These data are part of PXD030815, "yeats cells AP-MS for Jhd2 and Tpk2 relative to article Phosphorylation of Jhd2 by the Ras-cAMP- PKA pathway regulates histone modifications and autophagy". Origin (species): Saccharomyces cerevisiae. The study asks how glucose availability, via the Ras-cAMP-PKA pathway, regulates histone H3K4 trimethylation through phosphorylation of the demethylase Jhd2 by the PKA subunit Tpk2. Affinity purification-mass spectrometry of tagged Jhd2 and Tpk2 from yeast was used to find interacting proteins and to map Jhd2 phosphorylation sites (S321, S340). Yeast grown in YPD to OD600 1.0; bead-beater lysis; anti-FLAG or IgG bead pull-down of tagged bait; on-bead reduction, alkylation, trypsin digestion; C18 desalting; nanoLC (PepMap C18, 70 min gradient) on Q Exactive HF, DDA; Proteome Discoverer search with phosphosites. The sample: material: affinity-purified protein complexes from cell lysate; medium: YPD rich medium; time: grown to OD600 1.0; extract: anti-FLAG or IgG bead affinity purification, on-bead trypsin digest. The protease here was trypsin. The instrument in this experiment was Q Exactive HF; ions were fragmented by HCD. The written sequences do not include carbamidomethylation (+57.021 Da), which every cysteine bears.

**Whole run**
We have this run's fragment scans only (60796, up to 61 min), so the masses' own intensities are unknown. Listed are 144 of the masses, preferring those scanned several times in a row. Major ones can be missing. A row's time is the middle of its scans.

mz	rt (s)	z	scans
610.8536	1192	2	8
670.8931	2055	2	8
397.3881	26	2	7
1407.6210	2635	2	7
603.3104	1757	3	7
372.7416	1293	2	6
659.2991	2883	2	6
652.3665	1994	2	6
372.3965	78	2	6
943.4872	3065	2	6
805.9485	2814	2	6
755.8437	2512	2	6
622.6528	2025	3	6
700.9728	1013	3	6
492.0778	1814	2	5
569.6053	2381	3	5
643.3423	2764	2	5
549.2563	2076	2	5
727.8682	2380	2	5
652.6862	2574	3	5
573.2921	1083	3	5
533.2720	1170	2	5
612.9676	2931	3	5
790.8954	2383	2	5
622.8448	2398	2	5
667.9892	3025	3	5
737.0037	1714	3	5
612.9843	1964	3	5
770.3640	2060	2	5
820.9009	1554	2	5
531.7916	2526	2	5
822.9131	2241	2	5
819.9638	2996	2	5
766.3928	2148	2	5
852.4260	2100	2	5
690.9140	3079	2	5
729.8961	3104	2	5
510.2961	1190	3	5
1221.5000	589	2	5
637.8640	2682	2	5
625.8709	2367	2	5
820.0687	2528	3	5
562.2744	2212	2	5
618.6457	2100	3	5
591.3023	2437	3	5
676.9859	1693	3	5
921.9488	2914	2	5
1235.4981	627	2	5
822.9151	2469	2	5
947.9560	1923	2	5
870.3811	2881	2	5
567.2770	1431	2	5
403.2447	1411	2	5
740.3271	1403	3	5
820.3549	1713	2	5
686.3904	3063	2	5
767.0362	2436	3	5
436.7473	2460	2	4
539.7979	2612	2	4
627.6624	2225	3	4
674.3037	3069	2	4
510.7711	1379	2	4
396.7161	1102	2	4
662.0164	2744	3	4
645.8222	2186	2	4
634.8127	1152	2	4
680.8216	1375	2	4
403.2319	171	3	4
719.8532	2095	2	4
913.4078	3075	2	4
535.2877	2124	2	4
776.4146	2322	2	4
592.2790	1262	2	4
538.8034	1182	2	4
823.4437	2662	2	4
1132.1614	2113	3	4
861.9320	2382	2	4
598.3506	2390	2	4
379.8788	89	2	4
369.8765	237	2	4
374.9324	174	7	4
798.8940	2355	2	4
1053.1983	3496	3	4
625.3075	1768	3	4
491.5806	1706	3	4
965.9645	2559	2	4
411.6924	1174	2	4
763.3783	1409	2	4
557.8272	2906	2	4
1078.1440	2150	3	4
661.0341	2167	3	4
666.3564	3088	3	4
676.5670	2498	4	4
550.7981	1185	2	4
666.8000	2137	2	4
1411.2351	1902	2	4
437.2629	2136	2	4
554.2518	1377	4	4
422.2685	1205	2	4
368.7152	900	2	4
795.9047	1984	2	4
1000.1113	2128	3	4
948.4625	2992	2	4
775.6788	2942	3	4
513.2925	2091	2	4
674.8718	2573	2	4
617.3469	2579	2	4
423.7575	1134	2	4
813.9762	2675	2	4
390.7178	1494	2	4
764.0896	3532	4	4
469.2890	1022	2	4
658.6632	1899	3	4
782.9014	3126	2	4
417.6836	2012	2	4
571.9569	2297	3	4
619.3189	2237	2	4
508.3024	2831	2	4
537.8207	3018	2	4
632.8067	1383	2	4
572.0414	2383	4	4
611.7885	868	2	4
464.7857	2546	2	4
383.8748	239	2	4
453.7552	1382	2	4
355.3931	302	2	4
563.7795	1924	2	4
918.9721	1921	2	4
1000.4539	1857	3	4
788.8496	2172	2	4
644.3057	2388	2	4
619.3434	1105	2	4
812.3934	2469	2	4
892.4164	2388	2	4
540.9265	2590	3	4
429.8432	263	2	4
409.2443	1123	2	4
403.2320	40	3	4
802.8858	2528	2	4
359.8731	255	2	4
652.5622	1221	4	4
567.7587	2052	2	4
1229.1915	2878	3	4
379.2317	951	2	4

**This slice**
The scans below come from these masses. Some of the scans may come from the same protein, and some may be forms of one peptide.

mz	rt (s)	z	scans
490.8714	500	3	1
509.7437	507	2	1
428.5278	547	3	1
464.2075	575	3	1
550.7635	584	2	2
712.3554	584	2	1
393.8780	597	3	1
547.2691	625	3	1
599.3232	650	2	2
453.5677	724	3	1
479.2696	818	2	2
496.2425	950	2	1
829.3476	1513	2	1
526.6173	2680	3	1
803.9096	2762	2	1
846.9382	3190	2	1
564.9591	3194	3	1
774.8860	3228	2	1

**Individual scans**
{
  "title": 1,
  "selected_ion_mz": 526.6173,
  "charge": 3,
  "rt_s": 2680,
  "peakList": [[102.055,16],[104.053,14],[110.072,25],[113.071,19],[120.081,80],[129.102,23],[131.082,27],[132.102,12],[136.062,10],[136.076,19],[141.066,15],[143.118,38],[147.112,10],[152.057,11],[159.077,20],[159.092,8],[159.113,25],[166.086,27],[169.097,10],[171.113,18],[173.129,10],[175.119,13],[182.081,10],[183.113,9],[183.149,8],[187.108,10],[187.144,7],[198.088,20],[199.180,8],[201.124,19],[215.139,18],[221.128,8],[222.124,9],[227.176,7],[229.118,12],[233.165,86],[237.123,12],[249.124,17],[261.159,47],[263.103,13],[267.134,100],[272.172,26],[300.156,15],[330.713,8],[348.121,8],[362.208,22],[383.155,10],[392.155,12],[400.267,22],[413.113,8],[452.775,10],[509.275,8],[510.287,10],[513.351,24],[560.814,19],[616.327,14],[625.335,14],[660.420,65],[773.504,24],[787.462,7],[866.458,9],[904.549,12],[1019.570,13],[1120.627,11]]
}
Best hit: GTGLETDMIFLKPR [0.99]
From: Nuclear polyadenylated RNA-binding protein 3 (NAB3, P38996)
Peaks accounted for: y1 = 175.119 | y2 = 272.172 | y3 = 400.267 | y4 = 513.351 | y5 = 660.420 | y5^2+ = 330.713 | y6 = 773.504 | y7 = 904.549 | y7^2+ = 452.775 | y8 = 1019.570 | y8^2+ = 510.287 | y9 = 1120.627 | y9^2+ = 560.814 | y10^2+ = 625.335 | b2 = 159.077 | y10-H2O^2+ = 616.327 | b2-H2O = 141.066 | b3-H2O = 198.088 | a2 = 131.082 | GLE internal = 300.156 | TDM internal = 348.121 | imm. E = 102.055 | imm. M = 104.053 | imm. F = 120.081

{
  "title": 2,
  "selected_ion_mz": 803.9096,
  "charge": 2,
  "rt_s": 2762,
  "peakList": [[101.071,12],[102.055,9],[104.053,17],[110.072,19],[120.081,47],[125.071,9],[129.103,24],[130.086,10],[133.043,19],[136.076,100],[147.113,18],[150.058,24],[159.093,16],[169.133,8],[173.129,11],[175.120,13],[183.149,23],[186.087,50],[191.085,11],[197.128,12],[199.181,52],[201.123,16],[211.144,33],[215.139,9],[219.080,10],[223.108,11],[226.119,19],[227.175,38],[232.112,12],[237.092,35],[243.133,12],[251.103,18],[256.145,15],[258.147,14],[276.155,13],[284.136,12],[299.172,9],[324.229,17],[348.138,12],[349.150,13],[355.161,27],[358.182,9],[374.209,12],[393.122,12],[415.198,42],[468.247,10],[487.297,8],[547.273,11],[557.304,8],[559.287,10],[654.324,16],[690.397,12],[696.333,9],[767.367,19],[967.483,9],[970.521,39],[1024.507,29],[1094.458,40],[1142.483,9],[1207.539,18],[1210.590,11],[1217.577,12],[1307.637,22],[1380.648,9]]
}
Best hit: IIYSCPDEALNALK [0.70]
From: Nuclear cap-binding protein subunit 2 (CBC2, Q08920), if the peptide is right
Peaks accounted for: y1 = 147.113 | y9 = 970.521 | y11 = 1217.577 | y12 = 1380.648 | b2 = 227.175 | y1-H2O = 129.103 | y1-NH3 = 130.086 | a2 = 199.181 | ALN internal = 299.172 | imm. E = 102.055 | imm. C(cam) = 133.043 | imm. Y = 136.076

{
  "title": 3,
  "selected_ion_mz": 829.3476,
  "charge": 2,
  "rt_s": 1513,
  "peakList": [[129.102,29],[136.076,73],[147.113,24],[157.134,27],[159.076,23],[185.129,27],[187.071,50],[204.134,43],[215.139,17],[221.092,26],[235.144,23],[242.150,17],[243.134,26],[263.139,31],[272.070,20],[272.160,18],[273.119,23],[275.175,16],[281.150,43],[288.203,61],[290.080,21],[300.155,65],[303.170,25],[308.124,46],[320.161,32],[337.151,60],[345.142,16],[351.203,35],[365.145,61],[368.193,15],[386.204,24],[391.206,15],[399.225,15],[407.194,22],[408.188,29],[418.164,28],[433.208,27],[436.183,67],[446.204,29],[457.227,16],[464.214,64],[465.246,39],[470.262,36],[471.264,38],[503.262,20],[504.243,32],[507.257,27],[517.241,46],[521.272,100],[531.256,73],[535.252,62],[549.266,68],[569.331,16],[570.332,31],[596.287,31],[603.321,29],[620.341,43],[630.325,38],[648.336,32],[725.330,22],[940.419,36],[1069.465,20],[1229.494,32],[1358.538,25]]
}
Best hit: DAIECESQEMNFGK [0.99]
From: Nuclear polyadenylated RNA-binding protein 3 (NAB3, P38996)
Peaks accounted for: y1 = 147.113 | y2 = 204.134 | y3 = 351.203 | y4 = 465.246 | y5 = 596.287 | y6 = 725.330 | y8 = 940.419 | y9 = 1069.465 | y10 = 1229.494 | y11 = 1358.538 | b2 = 187.071 | b3 = 300.155 | y1-H2O = 129.102 | a2 = 159.076 | a3 = 272.160 | ESQ internal = 345.142

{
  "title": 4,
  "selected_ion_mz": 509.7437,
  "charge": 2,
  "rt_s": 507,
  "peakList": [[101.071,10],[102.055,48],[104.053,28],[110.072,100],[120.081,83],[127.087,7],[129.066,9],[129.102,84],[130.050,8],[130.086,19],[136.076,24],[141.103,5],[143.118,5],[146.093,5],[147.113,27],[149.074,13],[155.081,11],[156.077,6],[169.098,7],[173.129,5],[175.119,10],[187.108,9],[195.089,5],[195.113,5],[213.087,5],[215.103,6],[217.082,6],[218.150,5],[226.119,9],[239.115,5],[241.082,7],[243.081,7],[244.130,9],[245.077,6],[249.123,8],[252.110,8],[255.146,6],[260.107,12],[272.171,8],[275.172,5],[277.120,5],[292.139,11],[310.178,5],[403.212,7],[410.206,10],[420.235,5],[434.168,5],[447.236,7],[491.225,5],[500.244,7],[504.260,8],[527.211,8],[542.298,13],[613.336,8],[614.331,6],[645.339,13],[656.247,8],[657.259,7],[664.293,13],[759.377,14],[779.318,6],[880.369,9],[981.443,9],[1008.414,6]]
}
Best hit: MQNPTHYK [0.99]
From: Small ribosomal subunit protein uS13A (RPS18A, P0CX55)
Peaks accounted for: y1 = 147.113 | y2 = 310.178 | y3 = 447.236 | y5 = 645.339 | y6 = 759.377 | b2 = 260.107 | y1-H2O = 129.102 | y1-NH3 = 130.086 | b2-NH3 = 243.081 | imm. Q = 101.071 | imm. M = 104.053 | imm. H = 110.072 | imm. Y = 136.076

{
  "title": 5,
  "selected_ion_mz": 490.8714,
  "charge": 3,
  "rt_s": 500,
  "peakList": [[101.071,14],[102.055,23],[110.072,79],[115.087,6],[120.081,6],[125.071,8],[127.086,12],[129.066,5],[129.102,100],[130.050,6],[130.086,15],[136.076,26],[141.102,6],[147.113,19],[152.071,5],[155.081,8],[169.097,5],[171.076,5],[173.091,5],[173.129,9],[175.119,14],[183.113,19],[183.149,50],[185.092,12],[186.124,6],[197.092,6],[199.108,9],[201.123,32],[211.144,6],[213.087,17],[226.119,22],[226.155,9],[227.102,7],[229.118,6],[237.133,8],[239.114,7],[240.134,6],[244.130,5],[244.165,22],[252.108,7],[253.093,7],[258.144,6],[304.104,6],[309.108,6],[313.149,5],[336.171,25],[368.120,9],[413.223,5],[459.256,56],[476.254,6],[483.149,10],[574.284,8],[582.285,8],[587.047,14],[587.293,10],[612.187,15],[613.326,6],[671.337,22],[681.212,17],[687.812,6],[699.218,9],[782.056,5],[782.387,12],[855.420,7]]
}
Best hit: DDHDESTPDPQSK [0.99]
From: Nucleoporin NUP100/NSP100 (NUP100, Q02629)
Peaks accounted for: y1 = 147.113 | y4 = 459.256 | y5 = 574.284 | y6 = 671.337 | y6^2+ = 336.171 | b3 = 368.120 | b4 = 483.149 | b5 = 612.187 | b6 = 699.218 | y1-H2O = 129.102 | y1-NH3 = 130.086 | y3-NH3^2+ = 173.091 | b6-H2O = 681.212 | PQS internal = 313.149 | imm. Q = 101.071 | imm. E = 102.055 | imm. H = 110.072

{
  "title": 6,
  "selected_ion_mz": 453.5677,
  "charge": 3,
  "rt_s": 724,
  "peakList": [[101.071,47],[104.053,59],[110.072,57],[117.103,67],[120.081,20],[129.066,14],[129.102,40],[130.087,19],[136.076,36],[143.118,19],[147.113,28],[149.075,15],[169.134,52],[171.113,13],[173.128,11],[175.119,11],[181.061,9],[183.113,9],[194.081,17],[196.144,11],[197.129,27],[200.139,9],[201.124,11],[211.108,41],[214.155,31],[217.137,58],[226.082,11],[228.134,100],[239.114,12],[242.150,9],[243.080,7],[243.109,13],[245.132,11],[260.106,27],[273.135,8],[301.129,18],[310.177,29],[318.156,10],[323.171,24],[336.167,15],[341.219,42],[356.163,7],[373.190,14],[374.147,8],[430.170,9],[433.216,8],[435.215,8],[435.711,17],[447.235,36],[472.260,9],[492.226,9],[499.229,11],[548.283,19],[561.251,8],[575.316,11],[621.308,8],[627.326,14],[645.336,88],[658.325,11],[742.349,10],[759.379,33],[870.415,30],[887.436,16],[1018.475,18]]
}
Against scan 4, the neutral mass is about 340.21 Da heavier. The peaks in common include scan 4's y1, y2, y3, y5 and y6.
Best hit: VQIMQNPTHYK [0.99]
From: Small ribosomal subunit protein uS13A (RPS18A, P0CX55)
Peaks accounted for: y1 = 147.113 | y2 = 310.177 | y3 = 447.235 | y4 = 548.283 | y5 = 645.336 | y5^2+ = 323.171 | y6 = 759.379 | y7 = 887.436 | y8 = 1018.475 | b2 = 228.134 | b3 = 341.219 | b4 = 472.260 | y1-H2O = 129.102 | y1-NH3 = 130.087 | y5-H2O = 627.326 | y6-NH3 = 742.349 | y7-NH3 = 870.415 | y7-H2O^2+ = 435.215 | y7-NH3^2+ = 435.711 | y10-H2O^2+ = 621.308 | b2-NH3 = 211.108 | a2 = 200.139 | QI-CO internal = 214.155 | IM-CO internal = 217.137 | TH internal = 239.114 | QI internal = 242.150 | QN internal = 243.109 | IM internal = 245.132 | MQ internal = 260.106 | HY-CO internal = 273.135 | HY internal = 301.129 | PTH-H2O internal = 318.156 | PTH internal = 336.167 | QIM internal = 373.190 | MQN internal = 374.147 | PTHY internal = 499.229 | imm. Q = 101.071 | imm. M = 104.053 | imm. H = 110.072 | imm. Y = 136.076

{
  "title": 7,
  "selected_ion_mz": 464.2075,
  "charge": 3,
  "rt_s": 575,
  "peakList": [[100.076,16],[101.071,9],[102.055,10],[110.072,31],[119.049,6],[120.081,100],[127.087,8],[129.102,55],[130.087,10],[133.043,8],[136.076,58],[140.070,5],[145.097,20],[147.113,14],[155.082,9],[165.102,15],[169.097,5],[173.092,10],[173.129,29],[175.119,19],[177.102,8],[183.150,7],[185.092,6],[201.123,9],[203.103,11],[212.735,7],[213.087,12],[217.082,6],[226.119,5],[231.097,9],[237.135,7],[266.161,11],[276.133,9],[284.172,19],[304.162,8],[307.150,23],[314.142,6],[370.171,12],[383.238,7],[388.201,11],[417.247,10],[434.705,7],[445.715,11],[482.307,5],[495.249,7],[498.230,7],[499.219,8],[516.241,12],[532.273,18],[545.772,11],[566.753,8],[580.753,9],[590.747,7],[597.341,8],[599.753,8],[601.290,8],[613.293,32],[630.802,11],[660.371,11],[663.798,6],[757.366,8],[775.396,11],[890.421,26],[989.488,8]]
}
Best hit: FQDDQCDVVHK [0.98]
From: Eukaryotic translation initiation factor 1A (TIF11, P38912)
Peaks accounted for: y1 = 147.113 | y2 = 284.172 | y3 = 383.238 | y4 = 482.307 | y5 = 597.341 | y6 = 757.366 | b2 = 276.133 | y1-H2O = 129.102 | y1-NH3 = 130.087 | y2-H2O = 266.161 | y7-NH3^2+ = 434.705 | imm. Q = 101.071 | imm. H = 110.072 | imm. F = 120.081 | imm. C(cam) = 133.043

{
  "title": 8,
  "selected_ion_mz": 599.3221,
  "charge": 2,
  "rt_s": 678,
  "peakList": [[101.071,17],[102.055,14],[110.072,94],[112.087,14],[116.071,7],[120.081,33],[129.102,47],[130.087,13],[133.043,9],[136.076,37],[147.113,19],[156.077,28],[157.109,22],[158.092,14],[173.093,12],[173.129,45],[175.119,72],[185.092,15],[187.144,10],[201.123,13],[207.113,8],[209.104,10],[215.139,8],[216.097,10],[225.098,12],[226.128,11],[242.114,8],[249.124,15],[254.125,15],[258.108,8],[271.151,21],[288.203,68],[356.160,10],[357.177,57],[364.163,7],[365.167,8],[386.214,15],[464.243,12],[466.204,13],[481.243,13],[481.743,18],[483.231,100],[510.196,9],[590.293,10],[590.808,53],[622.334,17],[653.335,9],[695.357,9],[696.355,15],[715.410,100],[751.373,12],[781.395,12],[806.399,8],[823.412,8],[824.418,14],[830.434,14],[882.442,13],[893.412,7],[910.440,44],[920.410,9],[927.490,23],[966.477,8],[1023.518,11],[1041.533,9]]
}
Best hit: RNPN[+0.9840]GLQELR [0.99]
From: Nuclear cap-binding protein subunit 2 (CBC2, Q08920)
Peaks accounted for: y1 = 175.119 | y2 = 288.203 | y6 = 715.410 | y7 = 830.434 | y8 = 927.490 | y8^2+ = 464.243 | y9 = 1041.533 | b2 = 271.151 | b4 = 483.231 | b6 = 653.335 | b7 = 781.395 | b8 = 910.440 | b9 = 1023.518 | y1-H2O = 157.109 | y1-NH3 = 158.092 | b2-NH3 = 254.125 | b4-NH3 = 466.204 | b8-NH3 = 893.412 | a8 = 882.442 | p-NH3^2+ = 590.808 | QE internal = 258.108 | imm. Q = 101.071 | imm. E = 102.055 | imm. R-NH3 = 112.087

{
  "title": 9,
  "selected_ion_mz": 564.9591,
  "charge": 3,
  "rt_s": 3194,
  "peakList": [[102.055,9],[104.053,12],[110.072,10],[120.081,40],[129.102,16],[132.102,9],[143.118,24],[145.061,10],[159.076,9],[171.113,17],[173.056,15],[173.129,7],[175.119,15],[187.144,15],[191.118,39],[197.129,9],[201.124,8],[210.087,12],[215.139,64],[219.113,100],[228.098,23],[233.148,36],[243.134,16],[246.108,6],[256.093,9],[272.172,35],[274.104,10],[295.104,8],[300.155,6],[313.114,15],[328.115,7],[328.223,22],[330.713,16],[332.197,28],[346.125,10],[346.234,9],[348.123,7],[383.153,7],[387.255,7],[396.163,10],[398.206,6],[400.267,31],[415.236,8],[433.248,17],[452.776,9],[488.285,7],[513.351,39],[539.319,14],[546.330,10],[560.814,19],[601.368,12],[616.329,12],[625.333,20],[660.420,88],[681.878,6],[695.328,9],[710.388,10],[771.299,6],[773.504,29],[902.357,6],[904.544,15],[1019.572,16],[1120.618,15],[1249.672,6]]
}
Relative to scan 1, this peptide measures about 115.03 Da heavier. Recurring here: scan 1's y5^2+, y6, y7, y7^2+, y8, y9, y9^2+ and y10^2+. Shifted by that mass: scan 1's b2 to 274.104 (b3 here).
Best hit: DGTGLETDMIFLKPR [0.99]
From: Nuclear polyadenylated RNA-binding protein 3 (NAB3, P38996)
Peaks accounted for: y1 = 175.119 | y2 = 272.172 | y3 = 400.267 | y4 = 513.351 | y5 = 660.420 | y5^2+ = 330.713 | y6 = 773.504 | y6^2+ = 387.255 | y7 = 904.544 | y7^2+ = 452.776 | y8 = 1019.572 | y9 = 1120.618 | y9^2+ = 560.814 | y10 = 1249.672 | y10^2+ = 625.333 | y11^2+ = 681.878 | y12^2+ = 710.388 | b2 = 173.056 | b3 = 274.104 | y10-H2O^2+ = 616.329 | b3-H2O = 256.093 | b4-H2O = 313.114 | b9-H2O = 902.357 | a2 = 145.061 | a3 = 246.108 | GL-CO internal = 143.118 | GT internal = 159.076 | GL internal = 171.113 | LE-CO internal = 215.139 | LE internal = 243.134 | GLE internal = 300.155 | ETD-H2O internal = 328.115 | ETD internal = 346.125 | TDM internal = 348.123 | imm. E = 102.055 | imm. M = 104.053 | imm. F = 120.081

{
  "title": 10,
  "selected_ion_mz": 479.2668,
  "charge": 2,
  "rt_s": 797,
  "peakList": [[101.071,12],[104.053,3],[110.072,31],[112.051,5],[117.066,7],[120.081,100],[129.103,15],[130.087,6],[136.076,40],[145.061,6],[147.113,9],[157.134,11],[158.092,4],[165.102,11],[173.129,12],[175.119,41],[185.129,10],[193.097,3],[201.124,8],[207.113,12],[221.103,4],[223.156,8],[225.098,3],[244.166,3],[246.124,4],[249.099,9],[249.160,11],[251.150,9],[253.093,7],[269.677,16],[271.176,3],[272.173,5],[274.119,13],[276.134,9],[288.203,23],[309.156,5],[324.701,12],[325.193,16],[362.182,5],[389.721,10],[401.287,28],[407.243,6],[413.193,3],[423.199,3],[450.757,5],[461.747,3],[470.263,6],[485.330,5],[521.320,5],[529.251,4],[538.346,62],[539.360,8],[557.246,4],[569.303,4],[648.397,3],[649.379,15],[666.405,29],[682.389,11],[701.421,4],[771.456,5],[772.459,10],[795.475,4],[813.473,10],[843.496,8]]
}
Best hit: GSFQHILR [0.99]
From: Small ribosomal subunit protein uS13A (RPS18A, P0CX55)
Peaks accounted for: y1 = 175.119 | y2 = 288.203 | y3 = 401.287 | y4 = 538.346 | y4^2+ = 269.677 | y5 = 666.405 | y6 = 813.473 | y6^2+ = 407.243 | y7^2+ = 450.757 | b2 = 145.061 | b5 = 557.246 | y1-NH3 = 158.092 | y2-NH3 = 271.176 | y4-NH3 = 521.320 | y5-NH3 = 649.379 | y5-NH3^2+ = 325.193 | b3-H2O = 274.119 | a2 = 117.066 | a5 = 529.251 | p-H2O^2+ = 470.263 | HI-CO internal = 223.156 | HI internal = 251.150 | FQ internal = 276.134 | FQH internal = 413.193 | imm. Q = 101.071 | imm. H = 110.072 | imm. F = 120.081

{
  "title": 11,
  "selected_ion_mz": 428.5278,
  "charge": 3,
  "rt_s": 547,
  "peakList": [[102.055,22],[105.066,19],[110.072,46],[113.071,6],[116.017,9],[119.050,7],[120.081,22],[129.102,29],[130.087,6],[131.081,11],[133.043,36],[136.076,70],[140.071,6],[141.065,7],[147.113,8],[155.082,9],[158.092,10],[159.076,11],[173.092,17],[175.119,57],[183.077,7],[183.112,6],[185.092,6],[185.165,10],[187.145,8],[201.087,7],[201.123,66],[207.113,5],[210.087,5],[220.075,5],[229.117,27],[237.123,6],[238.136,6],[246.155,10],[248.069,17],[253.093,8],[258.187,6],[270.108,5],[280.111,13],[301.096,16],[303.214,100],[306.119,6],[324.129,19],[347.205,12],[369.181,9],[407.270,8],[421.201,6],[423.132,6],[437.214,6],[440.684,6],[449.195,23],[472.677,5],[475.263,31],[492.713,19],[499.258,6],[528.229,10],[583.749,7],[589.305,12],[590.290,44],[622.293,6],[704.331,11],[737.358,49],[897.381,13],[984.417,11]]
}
Best hit: VEASCFDGN[+0.9840]KR [0.99]
From: Eukaryotic translation initiation factor 1A (TIF11, P38912)
Peaks accounted for: y1 = 175.119 | y2 = 303.214 | y4 = 475.263 | y4^2+ = 238.136 | y5 = 590.290 | y6 = 737.358 | y6^2+ = 369.181 | y7 = 897.381 | y7^2+ = 449.195 | y8 = 984.417 | y8^2+ = 492.713 | y9^2+ = 528.229 | b2 = 229.117 | y1-NH3 = 158.092 | y7-NH3^2+ = 440.684 | y10-H2O^2+ = 583.749 | a2 = 201.123 | AS-CO internal = 131.081 | AS-H2O internal = 141.065 | AS internal = 159.076 | EA-CO internal = 173.092 | EA-H2O internal = 183.077 | EA internal = 201.087 | SC-CO internal = 220.075 | SC internal = 248.069 | CFD internal = 423.132 | imm. E = 102.055 | imm. F = 120.081 | imm. C(cam) = 133.043

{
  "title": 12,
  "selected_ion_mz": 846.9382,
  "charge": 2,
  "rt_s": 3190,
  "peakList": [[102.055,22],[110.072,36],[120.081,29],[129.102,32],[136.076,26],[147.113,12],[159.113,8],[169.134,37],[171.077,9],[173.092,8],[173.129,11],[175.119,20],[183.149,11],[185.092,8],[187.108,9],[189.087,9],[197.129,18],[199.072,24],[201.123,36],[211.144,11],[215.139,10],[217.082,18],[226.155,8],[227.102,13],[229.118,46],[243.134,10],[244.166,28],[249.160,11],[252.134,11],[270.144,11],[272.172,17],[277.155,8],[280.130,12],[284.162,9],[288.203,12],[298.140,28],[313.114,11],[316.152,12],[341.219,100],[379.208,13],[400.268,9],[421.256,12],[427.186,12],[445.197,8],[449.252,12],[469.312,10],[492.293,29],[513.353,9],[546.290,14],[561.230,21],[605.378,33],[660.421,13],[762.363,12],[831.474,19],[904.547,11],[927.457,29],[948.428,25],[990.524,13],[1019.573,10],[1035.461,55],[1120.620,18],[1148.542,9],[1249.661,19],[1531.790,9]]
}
Same neutral mass as scan 9, at another charge and at about the same time. Recurring here: scan 9's y2, y3, y4, y5, y7, y8, y9 and y10.
Best hit: DGTGLETDMIFLKPR [0.90]
From: Nuclear polyadenylated RNA-binding protein 3 (NAB3, P38996)
Peaks accounted for: y1 = 175.119 | y2 = 272.172 | y3 = 400.268 | y4 = 513.353 | y5 = 660.421 | y7 = 904.547 | y8 = 1019.573 | y9 = 1120.620 | y10 = 1249.661 | b4-H2O = 313.114 | imm. E = 102.055 | imm. F = 120.081

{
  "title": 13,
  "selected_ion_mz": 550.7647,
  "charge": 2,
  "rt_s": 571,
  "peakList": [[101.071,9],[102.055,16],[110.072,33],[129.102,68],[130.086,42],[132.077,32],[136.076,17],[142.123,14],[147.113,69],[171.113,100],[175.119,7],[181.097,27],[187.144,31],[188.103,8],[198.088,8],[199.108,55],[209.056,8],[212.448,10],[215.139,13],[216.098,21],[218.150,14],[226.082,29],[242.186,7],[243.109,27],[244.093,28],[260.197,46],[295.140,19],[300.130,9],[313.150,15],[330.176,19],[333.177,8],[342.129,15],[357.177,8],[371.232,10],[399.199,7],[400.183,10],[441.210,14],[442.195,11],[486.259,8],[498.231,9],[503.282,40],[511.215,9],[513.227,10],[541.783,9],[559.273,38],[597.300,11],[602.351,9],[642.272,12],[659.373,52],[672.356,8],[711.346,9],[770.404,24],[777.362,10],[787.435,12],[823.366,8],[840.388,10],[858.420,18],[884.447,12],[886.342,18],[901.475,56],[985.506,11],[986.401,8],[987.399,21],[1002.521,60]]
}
Best hit: NQGELPEN[+0.9840]AK [0.99]
From: Eukaryotic translation initiation factor 1A (TIF11, P38912)
Peaks accounted for: y1 = 147.113 | y2 = 218.150 | y3 = 333.177 | y5 = 559.273 | y6 = 672.356 | y8 = 858.420 | b2 = 243.109 | b3 = 300.130 | y1-H2O = 129.102 | y1-NH3 = 130.086 | b2-NH3 = 226.082 | imm. Q = 101.071 | imm. E = 102.055

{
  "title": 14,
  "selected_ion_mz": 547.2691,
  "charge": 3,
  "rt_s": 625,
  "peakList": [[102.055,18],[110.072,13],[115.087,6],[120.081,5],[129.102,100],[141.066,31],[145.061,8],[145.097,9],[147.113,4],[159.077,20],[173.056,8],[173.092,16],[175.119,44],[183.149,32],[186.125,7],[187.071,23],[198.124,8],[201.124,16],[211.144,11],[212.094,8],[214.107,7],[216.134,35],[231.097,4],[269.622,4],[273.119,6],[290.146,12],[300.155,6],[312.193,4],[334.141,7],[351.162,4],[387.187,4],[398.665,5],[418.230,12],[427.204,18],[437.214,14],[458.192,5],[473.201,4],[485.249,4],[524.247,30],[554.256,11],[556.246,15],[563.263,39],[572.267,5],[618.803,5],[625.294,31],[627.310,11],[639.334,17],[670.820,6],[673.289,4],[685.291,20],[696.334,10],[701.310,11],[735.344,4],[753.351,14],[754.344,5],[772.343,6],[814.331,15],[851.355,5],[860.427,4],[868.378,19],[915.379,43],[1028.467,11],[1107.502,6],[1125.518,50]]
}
Best hit: ADLSKPITEEEHDR [0.99]
From: Nuclear polyadenylated RNA-binding protein 3 (NAB3, P38996)
Peaks accounted for: y1 = 175.119 | y2 = 290.146 | y3 = 427.204 | y3^2+ = 214.107 | y4 = 556.246 | y5 = 685.291 | y6 = 814.331 | y7 = 915.379 | y7^2+ = 458.192 | y8 = 1028.467 | y9 = 1125.518 | y9^2+ = 563.263 | y10^2+ = 627.310 | y11^2+ = 670.820 | y12^3+ = 485.249 | b2 = 187.071 | b3 = 300.155 | b4 = 387.187 | y2-NH3 = 273.119 | y4-H2O^2+ = 269.622 | y5-H2O^2+ = 334.141 | y6-H2O^2+ = 398.665 | y9-H2O = 1107.502 | y9-H2O^2+ = 554.256 | a2 = 159.077 | PI-CO internal = 183.149 | SK-H2O internal = 198.124 | LS internal = 201.124 | PI internal = 211.144 | SK internal = 216.134 | TE internal = 231.097 | PIT internal = 312.193 | imm. E = 102.055 | imm. H = 110.072

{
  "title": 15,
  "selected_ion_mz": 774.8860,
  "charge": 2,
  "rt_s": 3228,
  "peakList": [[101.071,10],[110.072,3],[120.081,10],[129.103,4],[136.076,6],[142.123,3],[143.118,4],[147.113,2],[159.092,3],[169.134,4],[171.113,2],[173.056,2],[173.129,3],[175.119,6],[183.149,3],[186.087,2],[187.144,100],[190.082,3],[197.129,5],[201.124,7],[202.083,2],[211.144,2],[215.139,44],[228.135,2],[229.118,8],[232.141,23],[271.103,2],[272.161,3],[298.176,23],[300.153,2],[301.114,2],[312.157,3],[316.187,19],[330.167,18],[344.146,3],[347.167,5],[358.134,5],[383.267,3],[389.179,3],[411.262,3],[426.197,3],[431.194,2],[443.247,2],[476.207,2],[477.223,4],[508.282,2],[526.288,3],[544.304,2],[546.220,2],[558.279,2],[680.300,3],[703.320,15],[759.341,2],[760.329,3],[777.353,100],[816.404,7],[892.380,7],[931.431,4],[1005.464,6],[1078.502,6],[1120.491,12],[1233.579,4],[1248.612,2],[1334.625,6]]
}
Best hit: TITIDLDPGFEDGR [0.90]
From: Nuclear cap-binding protein subunit 2 (CBC2, Q08920)
Peaks accounted for: y1 = 175.119 | y2 = 232.141 | y3 = 347.167 | y4 = 476.207 | y6 = 680.300 | y7 = 777.353 | y7^2+ = 389.179 | y8 = 892.380 | y9 = 1005.464 | y10 = 1120.491 | y11 = 1233.579 | y12 = 1334.625 | b2 = 215.139 | b3 = 316.187 | y7-H2O = 759.341 | y7-NH3 = 760.329 | b2-H2O = 197.129 | b3-H2O = 298.176 | b4-H2O = 411.262 | b5-H2O = 526.288 | a2 = 187.144 | DG internal = 173.056 | ID-CO internal = 201.124 | ID internal = 229.118 | TID-H2O internal = 312.157 | TID internal = 330.167 | DLD internal = 344.146 | PGFE internal = 431.194 | PGFED internal = 546.220 | imm. F = 120.081

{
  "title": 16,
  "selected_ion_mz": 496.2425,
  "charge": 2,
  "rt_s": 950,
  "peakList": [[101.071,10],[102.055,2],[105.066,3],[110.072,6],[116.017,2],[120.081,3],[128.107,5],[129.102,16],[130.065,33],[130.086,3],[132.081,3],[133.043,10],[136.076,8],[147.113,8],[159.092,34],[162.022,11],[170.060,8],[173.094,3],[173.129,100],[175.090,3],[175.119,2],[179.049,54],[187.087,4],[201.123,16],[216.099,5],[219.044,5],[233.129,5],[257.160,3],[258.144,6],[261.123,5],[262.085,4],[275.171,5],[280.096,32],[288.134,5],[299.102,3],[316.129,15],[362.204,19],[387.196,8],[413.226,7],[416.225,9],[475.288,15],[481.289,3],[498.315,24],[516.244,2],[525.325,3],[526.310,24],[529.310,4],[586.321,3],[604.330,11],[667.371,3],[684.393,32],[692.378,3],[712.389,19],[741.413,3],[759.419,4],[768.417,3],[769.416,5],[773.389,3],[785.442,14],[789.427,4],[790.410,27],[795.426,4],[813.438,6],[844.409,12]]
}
Best hit: RGAAGIWTC [0.98]
From: Large ribosomal subunit protein eL43A (RPL43A, P0CX25)
Peaks accounted for: y1 = 179.049 | y2 = 280.096 | b5 = 413.226 | b6 = 526.310 | b7 = 712.389 | b8 = 813.438 | y2-H2O = 262.085 | b8-H2O = 795.426 | a6 = 498.315 | a7 = 684.393 | a8 = 785.442 | imm. C(cam) = 133.043 | imm. W = 159.092

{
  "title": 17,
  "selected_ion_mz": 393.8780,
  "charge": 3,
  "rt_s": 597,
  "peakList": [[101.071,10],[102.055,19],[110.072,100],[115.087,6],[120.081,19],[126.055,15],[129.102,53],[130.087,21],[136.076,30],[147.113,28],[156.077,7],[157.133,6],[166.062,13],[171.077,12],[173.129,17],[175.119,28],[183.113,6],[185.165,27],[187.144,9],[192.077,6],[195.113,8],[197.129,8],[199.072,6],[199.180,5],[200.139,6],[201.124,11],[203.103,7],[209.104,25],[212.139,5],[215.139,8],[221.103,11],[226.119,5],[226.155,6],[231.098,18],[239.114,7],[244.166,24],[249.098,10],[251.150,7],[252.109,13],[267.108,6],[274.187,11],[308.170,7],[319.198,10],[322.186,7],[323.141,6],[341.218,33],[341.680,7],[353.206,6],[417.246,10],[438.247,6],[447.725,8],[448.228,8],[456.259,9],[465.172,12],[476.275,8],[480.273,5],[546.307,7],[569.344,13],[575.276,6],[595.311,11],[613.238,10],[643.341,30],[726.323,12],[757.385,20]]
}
Best hit: ITEMHNIPPK [0.99]
From: Nuclear polyadenylated RNA-binding protein 3 (NAB3, P38996)
Peaks accounted for: y1 = 147.113 | y2 = 244.166 | y3 = 341.218 | y6^2+ = 353.206 | b2 = 215.139 | b6 = 726.323 | y1-H2O = 129.102 | y1-NH3 = 130.087 | y2-H2O = 226.155 | b2-H2O = 197.129 | a2 = 187.144 | imm. E = 102.055 | imm. H = 110.072

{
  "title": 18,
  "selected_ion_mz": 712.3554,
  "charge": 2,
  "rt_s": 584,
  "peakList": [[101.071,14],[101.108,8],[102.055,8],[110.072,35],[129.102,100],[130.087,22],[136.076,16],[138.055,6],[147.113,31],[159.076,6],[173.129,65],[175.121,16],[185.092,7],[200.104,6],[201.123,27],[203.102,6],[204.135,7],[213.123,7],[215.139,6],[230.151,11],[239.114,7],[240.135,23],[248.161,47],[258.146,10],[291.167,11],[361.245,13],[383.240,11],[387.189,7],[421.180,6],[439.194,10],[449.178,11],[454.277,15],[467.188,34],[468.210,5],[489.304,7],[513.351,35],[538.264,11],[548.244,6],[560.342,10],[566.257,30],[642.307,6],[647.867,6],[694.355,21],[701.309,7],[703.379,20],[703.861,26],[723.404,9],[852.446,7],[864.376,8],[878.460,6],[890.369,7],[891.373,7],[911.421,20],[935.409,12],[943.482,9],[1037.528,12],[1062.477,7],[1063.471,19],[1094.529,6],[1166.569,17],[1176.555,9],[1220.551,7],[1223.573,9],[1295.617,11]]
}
Best hit: KEEGQEYAQITK [0.99]
From: Eukaryotic translation initiation factor 1A (TIF11, P38912)
Peaks accounted for: y1 = 147.113 | y2 = 248.161 | y3 = 361.245 | y4 = 489.304 | y5 = 560.342 | y6 = 723.404 | y7 = 852.446 | y9 = 1037.528 | y10 = 1166.569 | y11 = 1295.617 | b2 = 258.146 | b3 = 387.189 | b6 = 701.309 | b7 = 864.376 | b8 = 935.409 | b8^2+ = 468.210 | b9 = 1063.471 | b10 = 1176.555 | y1-H2O = 129.102 | y1-NH3 = 130.087 | b2-H2O = 240.135 | a1 = 101.108 | a2 = 230.151 | imm. Q = 101.071 | imm. E = 102.055 | imm. Y = 136.076

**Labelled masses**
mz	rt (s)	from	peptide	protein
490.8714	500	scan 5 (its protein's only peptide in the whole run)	DDHDESTPDPQSK	NUP100 (rests on one peptide)
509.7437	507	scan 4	MQNPTHYK	RPS18A
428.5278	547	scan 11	VEASCFDGN[+0.9840]KR	TIF11
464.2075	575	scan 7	FQDDQCDVVHK	TIF11
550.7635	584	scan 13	NQGELPEN[+0.9840]AK	TIF11
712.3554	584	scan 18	KEEGQEYAQITK	TIF11
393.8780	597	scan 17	ITEMHNIPPK	NAB3
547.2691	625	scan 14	ADLSKPITEEEHDR	NAB3
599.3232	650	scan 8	RNPN[+0.9840]GLQELR	CBC2
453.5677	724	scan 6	VQIMQNPTHYK	RPS18A
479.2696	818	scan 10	GSFQHILR	RPS18A
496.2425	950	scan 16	RGAAGIWTC	RPL43A
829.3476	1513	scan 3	DAIECESQEMNFGK	NAB3
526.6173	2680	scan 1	GTGLETDMIFLKPR	NAB3
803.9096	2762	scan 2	IIYSCPDEALNALK (uncertain)	CBC2, if the peptide is right
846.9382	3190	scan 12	DGTGLETDMIFLKPR	NAB3
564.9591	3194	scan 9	DGTGLETDMIFLKPR	NAB3
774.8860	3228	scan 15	TITIDLDPGFEDGR	CBC2

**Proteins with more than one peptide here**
- Scans 1, 3, 9, 12, 14 and 17: 5 peptides of Nuclear polyadenylated RNA-binding protein 3 (NAB3, P38996). These scans cover residues 296-309, 320-329, 379-392 and 476-490 of its 802 residues.
- Scans 4, 6 and 10: 3 peptides of Small ribosomal subunit protein uS13A (RPS18A, P0CX55). These scans cover residues 9-16 and 70-80 of its 146 residues.
- Scans 7, 11, 13 and 18: 4 peptides of Eukaryotic translation initiation factor 1A (TIF11, P38912). These scans cover residues 29-40, 47-57, 84-94 and 105-114 of its 153 residues.
- Scans 8 and 15: 2 peptides of Nuclear cap-binding protein subunit 2 (CBC2, Q08920). These scans cover residues 31-40 and 116-129 of its 208 residues. Scan 2 may belong here too.